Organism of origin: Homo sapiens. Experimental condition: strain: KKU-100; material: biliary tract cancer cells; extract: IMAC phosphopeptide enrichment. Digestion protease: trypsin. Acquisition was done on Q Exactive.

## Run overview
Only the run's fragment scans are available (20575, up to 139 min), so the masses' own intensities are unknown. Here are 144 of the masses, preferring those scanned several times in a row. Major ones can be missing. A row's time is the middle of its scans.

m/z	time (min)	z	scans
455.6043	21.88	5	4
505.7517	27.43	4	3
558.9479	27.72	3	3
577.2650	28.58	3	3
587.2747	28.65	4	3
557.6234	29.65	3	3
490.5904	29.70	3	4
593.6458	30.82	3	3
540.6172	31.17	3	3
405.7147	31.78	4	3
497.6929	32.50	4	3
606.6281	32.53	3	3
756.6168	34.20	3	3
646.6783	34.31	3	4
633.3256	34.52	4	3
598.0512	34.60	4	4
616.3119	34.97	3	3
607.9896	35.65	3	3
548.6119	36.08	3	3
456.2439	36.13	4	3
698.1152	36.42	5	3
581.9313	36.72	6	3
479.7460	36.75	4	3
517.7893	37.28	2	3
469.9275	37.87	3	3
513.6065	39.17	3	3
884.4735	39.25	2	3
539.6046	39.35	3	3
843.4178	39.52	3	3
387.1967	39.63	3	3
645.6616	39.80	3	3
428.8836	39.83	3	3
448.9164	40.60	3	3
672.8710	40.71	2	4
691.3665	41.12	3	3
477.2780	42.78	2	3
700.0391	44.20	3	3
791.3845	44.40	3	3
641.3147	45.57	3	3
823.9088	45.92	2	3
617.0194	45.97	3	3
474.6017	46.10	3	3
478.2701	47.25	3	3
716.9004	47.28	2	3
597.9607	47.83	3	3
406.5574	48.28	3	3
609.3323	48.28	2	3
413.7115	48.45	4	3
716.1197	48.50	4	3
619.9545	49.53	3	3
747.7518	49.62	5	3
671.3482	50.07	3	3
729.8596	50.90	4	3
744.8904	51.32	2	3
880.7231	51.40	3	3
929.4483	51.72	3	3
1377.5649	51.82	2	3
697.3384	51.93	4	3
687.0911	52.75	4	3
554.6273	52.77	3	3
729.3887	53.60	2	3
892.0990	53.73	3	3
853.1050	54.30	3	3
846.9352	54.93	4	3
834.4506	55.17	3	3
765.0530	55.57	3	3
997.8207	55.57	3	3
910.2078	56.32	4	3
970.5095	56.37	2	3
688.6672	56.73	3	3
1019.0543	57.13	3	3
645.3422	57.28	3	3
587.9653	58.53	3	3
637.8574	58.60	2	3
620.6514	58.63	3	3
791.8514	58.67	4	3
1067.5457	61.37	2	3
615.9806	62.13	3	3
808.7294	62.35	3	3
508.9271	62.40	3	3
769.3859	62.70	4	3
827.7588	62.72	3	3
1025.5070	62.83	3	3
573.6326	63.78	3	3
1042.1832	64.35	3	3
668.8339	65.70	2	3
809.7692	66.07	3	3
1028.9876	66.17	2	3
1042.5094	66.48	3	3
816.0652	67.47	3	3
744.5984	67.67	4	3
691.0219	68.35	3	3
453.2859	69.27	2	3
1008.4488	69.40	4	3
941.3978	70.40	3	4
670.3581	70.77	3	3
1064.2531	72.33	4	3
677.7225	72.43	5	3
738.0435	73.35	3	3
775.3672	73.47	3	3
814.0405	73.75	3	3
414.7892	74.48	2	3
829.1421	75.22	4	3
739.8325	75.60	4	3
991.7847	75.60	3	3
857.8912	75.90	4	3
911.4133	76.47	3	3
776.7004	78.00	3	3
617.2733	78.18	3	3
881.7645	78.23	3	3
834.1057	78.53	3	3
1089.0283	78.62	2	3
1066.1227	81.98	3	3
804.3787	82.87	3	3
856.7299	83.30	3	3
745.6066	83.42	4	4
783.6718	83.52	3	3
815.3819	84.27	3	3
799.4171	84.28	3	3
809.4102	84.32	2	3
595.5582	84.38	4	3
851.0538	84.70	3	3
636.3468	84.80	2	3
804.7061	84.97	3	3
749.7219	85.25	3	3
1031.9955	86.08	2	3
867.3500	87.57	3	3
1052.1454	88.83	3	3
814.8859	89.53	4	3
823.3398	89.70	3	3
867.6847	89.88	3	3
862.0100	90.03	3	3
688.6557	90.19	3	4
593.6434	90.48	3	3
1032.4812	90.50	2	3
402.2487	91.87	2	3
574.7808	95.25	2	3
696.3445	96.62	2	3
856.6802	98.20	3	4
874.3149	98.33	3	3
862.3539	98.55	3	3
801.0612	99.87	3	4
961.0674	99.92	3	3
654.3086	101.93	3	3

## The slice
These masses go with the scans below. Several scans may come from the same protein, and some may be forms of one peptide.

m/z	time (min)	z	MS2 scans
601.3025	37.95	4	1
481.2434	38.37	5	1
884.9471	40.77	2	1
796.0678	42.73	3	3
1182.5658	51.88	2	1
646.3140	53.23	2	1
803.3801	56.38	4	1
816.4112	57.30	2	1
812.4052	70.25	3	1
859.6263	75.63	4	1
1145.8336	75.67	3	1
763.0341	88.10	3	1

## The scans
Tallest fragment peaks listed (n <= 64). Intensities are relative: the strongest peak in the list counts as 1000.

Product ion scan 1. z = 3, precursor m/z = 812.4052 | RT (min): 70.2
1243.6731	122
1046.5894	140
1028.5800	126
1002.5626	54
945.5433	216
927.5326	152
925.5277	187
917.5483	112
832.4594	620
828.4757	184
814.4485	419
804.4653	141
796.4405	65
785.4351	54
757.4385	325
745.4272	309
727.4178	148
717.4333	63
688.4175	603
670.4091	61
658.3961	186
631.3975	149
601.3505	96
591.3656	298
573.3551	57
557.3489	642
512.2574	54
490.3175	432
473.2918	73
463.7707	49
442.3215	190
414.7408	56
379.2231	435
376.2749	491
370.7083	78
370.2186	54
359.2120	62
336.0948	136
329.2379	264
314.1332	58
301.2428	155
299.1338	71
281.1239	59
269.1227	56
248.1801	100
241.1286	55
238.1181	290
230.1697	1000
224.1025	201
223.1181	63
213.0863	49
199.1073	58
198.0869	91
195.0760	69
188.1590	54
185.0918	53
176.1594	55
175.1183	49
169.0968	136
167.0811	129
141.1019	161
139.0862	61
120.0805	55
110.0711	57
Plausible peptides:
  (+229.16)-VLDTSSLTQS(+79.97)APAS(+79.97)PTNK(+229.16) (probable)
Fragment assignments: 141.10 is int. AP-CO, 169.10 is int. AP, 199.11 is int. PT, 230.17 is tag ion, 301.24 is a1, 329.24 is b1, 336.09 is int. S(+79.97)AP, 376.27 is y1, 379.22 is y5-H3PO4++, 414.74 is y6-H3PO4++, 442.32 is b2, 473.29 is y2-NH3, 490.32 is y2, 512.26 is y7++, 557.35 is b3, 573.36 is y3-H2O, 591.37 is y3, 658.40 is b4, 670.41 is y4-H2O, 688.42 is y4, 717.43 is a5, 727.42 is b5-H2O, 745.43 is b5, 757.44 is y5-H3PO4, 804.47 is a6, 814.45 is b6-H2O, 828.48 is y6-H3PO4, 832.46 is b6, 917.55 is a7, 925.53 is y7-H3PO4, 927.53 is b7-H2O, 945.54 is b7, 1028.58 is b8-H2O, 1046.59 is b8, 1243.67 is b10-H3PO4

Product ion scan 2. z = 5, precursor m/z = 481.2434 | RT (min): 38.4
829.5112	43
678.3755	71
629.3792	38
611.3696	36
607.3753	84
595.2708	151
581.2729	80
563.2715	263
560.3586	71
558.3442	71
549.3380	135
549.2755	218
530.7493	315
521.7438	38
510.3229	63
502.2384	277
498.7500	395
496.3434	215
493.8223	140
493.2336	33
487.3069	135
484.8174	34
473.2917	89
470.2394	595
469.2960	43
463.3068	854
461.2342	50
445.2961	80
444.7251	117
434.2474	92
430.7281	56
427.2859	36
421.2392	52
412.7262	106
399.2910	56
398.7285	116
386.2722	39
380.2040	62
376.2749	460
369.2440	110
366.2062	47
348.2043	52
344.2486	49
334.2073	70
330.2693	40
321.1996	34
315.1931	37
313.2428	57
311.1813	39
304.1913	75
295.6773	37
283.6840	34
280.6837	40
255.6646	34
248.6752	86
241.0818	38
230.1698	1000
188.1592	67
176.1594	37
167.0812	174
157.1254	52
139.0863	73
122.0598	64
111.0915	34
Plausible peptides:
  (+229.16)-RPM(+15.99)EEDGEEK(+229.16)S(+79.97)PSK(+229.16) (confident)
Fragment assignments: 230.17 is tag ion, 280.68 is y3++, 315.19 is y4-H3PO4++, 376.27 is y1, 380.20 is b4++, 386.27 is b1, 444.73 is b5++, 445.30 is y2-H2O, 463.31 is y2, 493.23 is b6-H2O++, 493.82 is y5-H3PO4++, 502.24 is b6++, 521.74 is b7-H2O++, 530.75 is b7++, 558.34 is y6-H3PO4++, 560.36 is y3, 595.27 is b8++, 629.38 is y4-H3PO4

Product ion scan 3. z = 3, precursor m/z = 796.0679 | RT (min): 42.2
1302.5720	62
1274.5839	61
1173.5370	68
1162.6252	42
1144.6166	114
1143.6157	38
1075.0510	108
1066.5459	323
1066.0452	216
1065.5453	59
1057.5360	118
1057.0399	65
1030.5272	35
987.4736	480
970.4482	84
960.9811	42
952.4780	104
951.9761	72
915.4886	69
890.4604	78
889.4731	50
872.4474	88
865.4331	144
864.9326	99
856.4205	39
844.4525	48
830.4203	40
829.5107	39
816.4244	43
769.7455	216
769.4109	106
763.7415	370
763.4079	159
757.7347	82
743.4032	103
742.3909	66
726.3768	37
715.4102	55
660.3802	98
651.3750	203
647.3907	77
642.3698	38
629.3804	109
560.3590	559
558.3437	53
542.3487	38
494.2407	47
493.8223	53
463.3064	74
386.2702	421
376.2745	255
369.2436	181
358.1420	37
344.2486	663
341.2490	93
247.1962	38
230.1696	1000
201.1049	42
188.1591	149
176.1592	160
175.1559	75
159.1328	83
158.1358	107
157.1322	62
Compared with scan 2, the neutral mass is about 16.00 Da lighter. Shared peaks include scan 2's b1, y1, y2 and y3. Shifted by that mass, divided by the ion's charge: scan 2's b6++ to 494.24.
Plausible peptides:
  (+229.16)-RPMEEDGEEK(+229.16)S(+79.97)PSK(+229.16) (confident)
Fragment assignments: 230.17 is tag ion, 358.14 is int. PME, 376.27 is y1, 386.27 is b1, 463.31 is y2, 493.82 is y5-H3PO4++, 494.24 is b6++, 542.35 is y3-H2O, 558.34 is y6-H3PO4++, 560.36 is y3, 629.38 is y4-H3PO4, 651.38 is y8-H3PO4++, 715.41 is a4, 726.38 is b4-NH3, 743.40 is b4, 763.41 is prec-H3PO4+++, 763.74 is prec-H3PO4+++ iso1, 830.42 is b10++, 844.45 is a5, 864.93 is b11-H3PO4++, 865.43 is b11-H3PO4++ iso1, 872.45 is b5, 951.98 is y13-H3PO4++, 952.48 is y13-H3PO4++ iso1, 970.45 is b6-NH3, 987.47 is b6, 1173.54 is b8, 1274.58 is a9, 1302.57 is b9

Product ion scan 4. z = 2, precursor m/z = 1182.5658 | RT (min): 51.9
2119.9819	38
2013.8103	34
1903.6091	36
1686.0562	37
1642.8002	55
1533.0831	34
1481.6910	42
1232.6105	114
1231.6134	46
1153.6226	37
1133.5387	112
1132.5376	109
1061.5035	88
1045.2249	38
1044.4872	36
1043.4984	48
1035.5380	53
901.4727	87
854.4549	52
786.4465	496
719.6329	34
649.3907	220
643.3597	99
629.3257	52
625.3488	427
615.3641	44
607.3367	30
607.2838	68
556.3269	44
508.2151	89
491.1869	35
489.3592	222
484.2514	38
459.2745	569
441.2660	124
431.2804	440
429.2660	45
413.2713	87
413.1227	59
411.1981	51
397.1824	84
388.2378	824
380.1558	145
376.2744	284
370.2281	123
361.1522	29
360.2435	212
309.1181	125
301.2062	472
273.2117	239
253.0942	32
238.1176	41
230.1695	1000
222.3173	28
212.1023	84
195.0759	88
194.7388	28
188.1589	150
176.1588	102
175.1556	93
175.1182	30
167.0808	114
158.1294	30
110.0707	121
Plausible peptides:
  (+229.16)-ASAPS(+79.97)PNAQVAC(+57.02)DHC(+57.02)LK(+229.16) (confident)
Fragment assignments: 110.07 is Imm-H, 212.10 is int. PN, 230.17 is tag ion, 253.09 is int. DH, 273.21 is a1, 301.21 is b1, 360.24 is a2, 370.23 is b2-H2O, 376.27 is y1, 388.24 is b2, 411.20 is int. PNAQ, 413.12 is int. C(+57.02)DH, 431.28 is a3, 441.27 is b3-H2O, 459.27 is b3, 489.36 is y2, 556.33 is b4, 625.35 is b5-H3PO4, 649.39 is y3, 786.45 is y4, 901.47 is y5, 1035.54 is b9-H3PO4, 1043.50 is y6-H2O, 1061.50 is y6, 1132.54 is y7, 1133.54 is y7 iso1, 1231.61 is y8

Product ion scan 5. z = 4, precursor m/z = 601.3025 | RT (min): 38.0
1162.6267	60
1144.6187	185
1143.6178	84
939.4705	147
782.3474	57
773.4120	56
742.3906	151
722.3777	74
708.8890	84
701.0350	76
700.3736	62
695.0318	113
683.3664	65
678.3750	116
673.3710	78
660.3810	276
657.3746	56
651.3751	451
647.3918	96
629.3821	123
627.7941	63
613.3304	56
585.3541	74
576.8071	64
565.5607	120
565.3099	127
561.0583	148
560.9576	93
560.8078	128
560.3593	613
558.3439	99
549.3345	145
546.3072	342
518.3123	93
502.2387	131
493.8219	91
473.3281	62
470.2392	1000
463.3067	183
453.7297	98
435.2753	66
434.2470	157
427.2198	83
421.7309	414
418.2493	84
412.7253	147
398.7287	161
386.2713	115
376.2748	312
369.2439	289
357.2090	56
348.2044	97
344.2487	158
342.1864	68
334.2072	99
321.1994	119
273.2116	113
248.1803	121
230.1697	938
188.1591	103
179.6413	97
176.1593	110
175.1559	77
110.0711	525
The same neutral mass as scan 2, in a different charge state and at about the same time. Recurring here: scan 2's b1, b6++, y1, y2 and y3.
Plausible peptides:
  (+229.16)-RPM(+15.99)EEDGEEK(+229.16)S(+79.97)PSK(+229.16) (confident)
Fragment assignments: 230.17 is tag ion, 376.27 is y1, 386.27 is b1, 463.31 is y2, 493.82 is y5-H3PO4++, 502.24 is b6++, 558.34 is y6-H3PO4++, 560.36 is y3, 576.81 is prec-H3PO4++++, 613.33 is b3-NH3, 629.38 is y4-H3PO4, 651.38 is y8-H3PO4++, 673.37 is int. GEEK(+229.16), 708.89 is y9-H3PO4++, 773.41 is y10-H3PO4++, 939.47 is b6-CH4SO

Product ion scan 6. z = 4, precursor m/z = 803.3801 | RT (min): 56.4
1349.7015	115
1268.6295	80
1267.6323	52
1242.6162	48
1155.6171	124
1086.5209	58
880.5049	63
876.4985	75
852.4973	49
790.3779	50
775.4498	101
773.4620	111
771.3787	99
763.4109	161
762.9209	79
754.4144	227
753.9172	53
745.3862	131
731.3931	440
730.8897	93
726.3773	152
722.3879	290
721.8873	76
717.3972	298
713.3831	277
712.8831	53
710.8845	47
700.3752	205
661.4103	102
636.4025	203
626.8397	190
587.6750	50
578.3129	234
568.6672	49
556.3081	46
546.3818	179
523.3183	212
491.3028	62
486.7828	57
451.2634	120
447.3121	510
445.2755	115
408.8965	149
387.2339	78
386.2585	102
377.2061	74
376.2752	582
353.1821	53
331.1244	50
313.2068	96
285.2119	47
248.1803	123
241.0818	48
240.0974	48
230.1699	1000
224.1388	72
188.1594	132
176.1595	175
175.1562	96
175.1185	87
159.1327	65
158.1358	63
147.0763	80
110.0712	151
Plausible peptides:
  (+229.16)-GVHIHQAGGS(+79.97)PPASS(+79.97)TSSSSLTNDVAK(+229.16) (possible)
  (+229.16)-GVHIHQAGGS(+79.97)PPAS(+79.97)STSSSSLTNDVAK(+229.16) (unlikely)
  (+229.16)-GVHIHQAGGS(+79.97)PPASSTS(+79.97)SSSLTNDVAK(+229.16) (unlikely)
Positional isomers that this scan does not fully resolve.
Fragment assignments, assuming the first: 110.07 is Imm-H, 230.17 is tag ion, 331.12 is int. TND, 353.18 is int. PPAS, 376.28 is y1, 386.26 is b2, 387.23 is b5++, 447.31 is y2, 451.26 is b6++, 486.78 is b7++, 523.32 is b3, 546.38 is y3, 578.31 is b10-H3PO4++, 626.84 is b11-H3PO4++, 636.40 is b4, 661.41 is y4, 710.88 is b13-H3PO4++, 773.46 is b5, 775.45 is y5, 876.50 is y6, 1155.62 is b10-H3PO4

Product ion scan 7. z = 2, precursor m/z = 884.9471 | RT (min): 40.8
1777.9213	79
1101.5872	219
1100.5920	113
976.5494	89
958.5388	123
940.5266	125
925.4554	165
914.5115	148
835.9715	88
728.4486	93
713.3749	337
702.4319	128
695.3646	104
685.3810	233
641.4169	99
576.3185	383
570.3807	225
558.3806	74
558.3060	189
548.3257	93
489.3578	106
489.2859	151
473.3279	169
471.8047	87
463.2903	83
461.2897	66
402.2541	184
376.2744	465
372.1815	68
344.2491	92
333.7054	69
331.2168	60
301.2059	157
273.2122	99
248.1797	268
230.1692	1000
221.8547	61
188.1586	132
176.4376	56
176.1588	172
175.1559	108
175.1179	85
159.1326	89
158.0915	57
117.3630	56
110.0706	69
Plausible peptides:
  (+229.16)-ATSSHPN(+0.98)S(+79.97)TSLK(+229.16) (probable)
Fragment assignments: 110.07 is Imm-H, 230.17 is tag ion, 273.21 is a1, 301.21 is b1, 376.27 is y1, 402.25 is b2, 461.29 is a3, 489.29 is b3, 489.36 is y2, 548.33 is a4, 558.31 is b4-H2O, 558.38 is y3-H2O, 576.32 is b4, 685.38 is a5, 695.36 is b5-H2O, 713.37 is b5, 925.46 is b7, 958.54 is y7-H3PO4

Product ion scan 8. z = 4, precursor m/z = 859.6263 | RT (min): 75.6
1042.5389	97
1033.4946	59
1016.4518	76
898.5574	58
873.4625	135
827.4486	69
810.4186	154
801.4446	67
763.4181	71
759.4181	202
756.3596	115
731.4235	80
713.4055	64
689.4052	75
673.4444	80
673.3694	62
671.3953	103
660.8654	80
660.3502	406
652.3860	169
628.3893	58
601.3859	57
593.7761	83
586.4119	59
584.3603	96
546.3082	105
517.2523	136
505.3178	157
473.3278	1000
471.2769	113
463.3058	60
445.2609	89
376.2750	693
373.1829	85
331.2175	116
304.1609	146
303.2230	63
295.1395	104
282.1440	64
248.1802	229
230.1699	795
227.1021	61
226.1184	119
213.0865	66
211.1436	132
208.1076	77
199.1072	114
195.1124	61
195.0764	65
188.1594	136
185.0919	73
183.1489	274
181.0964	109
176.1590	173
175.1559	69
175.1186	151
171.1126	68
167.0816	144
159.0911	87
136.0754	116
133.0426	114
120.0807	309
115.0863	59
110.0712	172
Plausible peptides:
  (+229.16)-TNTNVNC(+57.02)PIEC(+57.02)FM(+15.99)PLDVQADREDS(+79.97)RE (probable)
Fragment assignments: 120.08 is Imm-F, 133.04 is Imm-C(cam), 230.17 is tag ion, 303.22 is a1, 304.16 is y2, 331.22 is b1, 373.18 is y3-H3PO4, 445.26 is b2, 546.31 is b3, 593.78 is y10-H3PO4++, 660.35 is b4, 731.42 is a5, 756.36 is y13-H3PO4++, 759.42 is b5, 873.46 is b6, 1033.49 is b7

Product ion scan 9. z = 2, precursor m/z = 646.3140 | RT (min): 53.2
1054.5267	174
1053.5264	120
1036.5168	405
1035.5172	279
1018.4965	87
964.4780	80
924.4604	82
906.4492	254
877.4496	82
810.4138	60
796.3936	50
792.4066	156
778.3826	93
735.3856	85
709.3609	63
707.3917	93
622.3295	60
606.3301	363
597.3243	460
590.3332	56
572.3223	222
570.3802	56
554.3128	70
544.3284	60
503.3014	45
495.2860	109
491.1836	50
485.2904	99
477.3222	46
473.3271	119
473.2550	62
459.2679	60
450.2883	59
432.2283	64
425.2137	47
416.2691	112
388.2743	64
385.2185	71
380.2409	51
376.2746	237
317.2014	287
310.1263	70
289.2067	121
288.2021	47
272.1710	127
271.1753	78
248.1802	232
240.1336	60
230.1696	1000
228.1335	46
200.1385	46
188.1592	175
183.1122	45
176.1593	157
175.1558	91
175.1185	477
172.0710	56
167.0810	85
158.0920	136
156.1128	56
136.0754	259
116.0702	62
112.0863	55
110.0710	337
Plausible peptides:
  (+229.16)-SVS(+79.97)SYGNIR (possible)
  (+229.16)-SVSS(+79.97)YGNIR (possible)
Positional isomers that this scan does not fully resolve.
Fragment assignments, assuming the first: 112.09 is Imm-R-NH3, 136.08 is Imm-Y, 158.09 is y1-NH3, 175.12 is y1, 230.17 is tag ion, 271.18 is y2-NH3, 288.20 is y2, 289.21 is a1, 317.20 is b1, 385.22 is y3-NH3, 388.27 is a2, 416.27 is b2, 459.27 is y4, 485.29 is b3-H3PO4, 572.32 is b4-H3PO4, 597.32 is prec-H3PO4++, 622.33 is y5, 709.36 is y6, 735.39 is b5-H3PO4, 778.38 is y7-H3PO4, 792.41 is b6-H3PO4, 877.45 is y8-H3PO4, 906.45 is b7-H3PO4

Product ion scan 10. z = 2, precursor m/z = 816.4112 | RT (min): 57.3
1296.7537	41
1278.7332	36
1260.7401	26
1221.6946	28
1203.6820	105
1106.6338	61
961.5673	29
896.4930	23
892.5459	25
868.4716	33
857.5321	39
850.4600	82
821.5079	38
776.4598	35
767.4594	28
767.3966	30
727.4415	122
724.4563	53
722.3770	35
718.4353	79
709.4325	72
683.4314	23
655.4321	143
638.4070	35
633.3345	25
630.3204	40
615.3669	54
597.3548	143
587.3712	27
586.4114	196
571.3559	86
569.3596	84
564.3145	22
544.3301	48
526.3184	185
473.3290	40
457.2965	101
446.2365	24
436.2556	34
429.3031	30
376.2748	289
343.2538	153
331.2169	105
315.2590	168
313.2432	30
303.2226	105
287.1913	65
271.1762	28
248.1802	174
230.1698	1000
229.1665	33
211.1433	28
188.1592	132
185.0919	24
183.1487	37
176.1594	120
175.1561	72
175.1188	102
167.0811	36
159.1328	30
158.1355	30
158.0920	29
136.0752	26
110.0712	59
Plausible peptides:
  (+229.16)-INSAPS(+79.97)S(+79.97)PIK(+229.16) (probable)
Fragment assignments: 230.17 is tag ion, 315.26 is a1, 343.25 is b1, 376.27 is y1, 429.30 is a2, 457.30 is b2, 526.32 is b3-H2O, 544.33 is b3, 586.41 is y3, 587.37 is a4, 597.35 is b4-H2O, 615.37 is b4, 655.43 is y4-H3PO4

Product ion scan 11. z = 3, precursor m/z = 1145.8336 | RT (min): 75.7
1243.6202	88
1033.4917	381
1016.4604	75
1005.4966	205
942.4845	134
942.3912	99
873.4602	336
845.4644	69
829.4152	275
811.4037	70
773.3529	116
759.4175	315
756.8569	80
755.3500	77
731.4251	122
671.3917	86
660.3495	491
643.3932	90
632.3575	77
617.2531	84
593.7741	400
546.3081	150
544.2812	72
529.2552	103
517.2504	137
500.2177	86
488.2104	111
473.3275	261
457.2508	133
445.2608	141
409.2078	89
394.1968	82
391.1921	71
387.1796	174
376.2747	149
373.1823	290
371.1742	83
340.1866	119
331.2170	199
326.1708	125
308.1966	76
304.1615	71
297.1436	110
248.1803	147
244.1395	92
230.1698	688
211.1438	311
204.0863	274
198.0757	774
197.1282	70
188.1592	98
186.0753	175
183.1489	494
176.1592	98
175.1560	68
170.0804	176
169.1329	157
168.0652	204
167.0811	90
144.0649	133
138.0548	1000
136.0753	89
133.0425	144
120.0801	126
The same neutral mass as scan 8, in a different charge state and at about the same time. The peaks in common include that scan's b1, b2, b3, b4, b5, b6, b7 and y2.
Plausible peptides:
  (+229.16)-TNTNVNC(+57.02)PIEC(+57.02)FM(+15.99)PLDVQADREDS(+79.97)RE (confident)
Fragment assignments: 120.08 is Imm-F, 133.04 is Imm-C(cam), 230.17 is tag ion, 304.16 is y2, 326.17 is int. PLD, 331.22 is b1, 340.19 is int. PIE, 371.17 is int. C(+57.02)PI, 373.18 is y3-H3PO4, 387.18 is y6-H3PO4++, 445.26 is b2, 488.21 is y4-H3PO4, 500.22 is int. C(+57.02)PIE, 546.31 is b3, 593.77 is y10-H3PO4++, 617.25 is y5-H3PO4, 632.36 is a4, 660.35 is b4, 731.43 is a5, 759.42 is b5, 773.35 is y6-H3PO4, 845.46 is a6, 873.46 is b6, 1005.50 is a7, 1016.46 is b7-NH3, 1033.49 is b7, 1243.62 is b9

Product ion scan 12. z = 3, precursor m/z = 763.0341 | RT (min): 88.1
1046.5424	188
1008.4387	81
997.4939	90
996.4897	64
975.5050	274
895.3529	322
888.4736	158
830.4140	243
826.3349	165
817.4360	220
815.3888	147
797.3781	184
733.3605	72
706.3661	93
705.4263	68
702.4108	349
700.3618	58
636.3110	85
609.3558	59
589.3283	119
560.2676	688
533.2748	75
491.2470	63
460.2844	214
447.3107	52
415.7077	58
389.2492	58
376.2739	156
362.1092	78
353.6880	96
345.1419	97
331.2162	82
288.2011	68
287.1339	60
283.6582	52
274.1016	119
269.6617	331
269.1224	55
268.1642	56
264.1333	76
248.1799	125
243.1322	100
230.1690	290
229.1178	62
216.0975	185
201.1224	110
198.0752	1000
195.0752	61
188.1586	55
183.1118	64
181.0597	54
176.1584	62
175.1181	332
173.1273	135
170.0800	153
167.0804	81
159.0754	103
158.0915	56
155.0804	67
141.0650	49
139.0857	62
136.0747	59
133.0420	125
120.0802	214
Plausible peptides:
  (+229.16)-TC(+57.02)S(+79.97)PASLSQASADLEATLR (confident)
Fragment assignments: 133.04 is Imm-C(cam), 158.09 is y1-NH3, 175.12 is y1, 230.17 is tag ion, 269.12 is int. SQA-H2O, 274.10 is int. SAD, 287.13 is int. SQA, 288.20 is y2, 331.22 is b1, 389.25 is y3, 460.28 is y4, 491.25 is b2, 560.27 is b3-H3PO4, 589.33 is y5, 702.41 is y6, 815.39 is b6-H3PO4, 817.44 is y7, 826.33 is b5, 888.47 is y8, 895.35 is b6-H2O, 975.51 is y9, 1008.44 is b7-H2O, 1046.54 is y10

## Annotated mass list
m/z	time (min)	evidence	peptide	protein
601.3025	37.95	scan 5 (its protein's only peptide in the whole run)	(+229.16)-RPM(+15.99)EEDGEEK(+229.16)S(+79.97)PSK(+229.16)	ILF3 (rests on one peptide)
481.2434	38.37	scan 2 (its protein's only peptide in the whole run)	(+229.16)-RPM(+15.99)EEDGEEK(+229.16)S(+79.97)PSK(+229.16)	ILF3 (rests on one peptide)
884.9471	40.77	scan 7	(+229.16)-ATSSHPN(+0.98)S(+79.97)TSLK(+229.16)	TRIM25
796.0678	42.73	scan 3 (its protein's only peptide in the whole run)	(+229.16)-RPMEEDGEEK(+229.16)S(+79.97)PSK(+229.16)	ILF3 (rests on one peptide)
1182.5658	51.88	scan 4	(+229.16)-ASAPS(+79.97)PNAQVAC(+57.02)DHC(+57.02)LK(+229.16)	TRIM25
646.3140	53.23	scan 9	(+229.16)-SVS(+79.97)SYGNIR (site uncertain)	RPTOR
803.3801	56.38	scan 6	(+229.16)-GVHIHQAGGS(+79.97)PPASS(+79.97)TSSSSLTNDVAK(+229.16) (only a guess)	RPTOR, if the peptide is right
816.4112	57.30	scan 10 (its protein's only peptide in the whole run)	(+229.16)-INSAPS(+79.97)S(+79.97)PIK(+229.16)	E2F8 (rests on one peptide)
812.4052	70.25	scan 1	(+229.16)-VLDTSSLTQS(+79.97)APAS(+79.97)PTNK(+229.16)	RPTOR
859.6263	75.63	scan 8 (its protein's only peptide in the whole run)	(+229.16)-TNTNVNC(+57.02)PIEC(+57.02)FM(+15.99)PLDVQADREDS(+79.97)RE	FN1 (rests on one peptide)
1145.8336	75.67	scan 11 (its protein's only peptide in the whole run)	(+229.16)-TNTNVNC(+57.02)PIEC(+57.02)FM(+15.99)PLDVQADREDS(+79.97)RE	FN1 (rests on one peptide)
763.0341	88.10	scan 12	(+229.16)-TC(+57.02)S(+79.97)PASLSQASADLEATLR	TRIM25

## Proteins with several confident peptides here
- Scans 1 and 9: 2 peptides of Regulatory-associated protein of mTOR (RPTOR, Q8N122). These scans cover residues 719-727 and 850-867 of its 1335 residues. Scan 6 may belong here too.
- Scans 4, 7 and 12: 3 peptides of E3 ubiquitin/ISG15 ligase TRIM25 (TRIM25, Q14258). These scans cover residues 96-112, 185-203 and 426-437 of its 630 residues.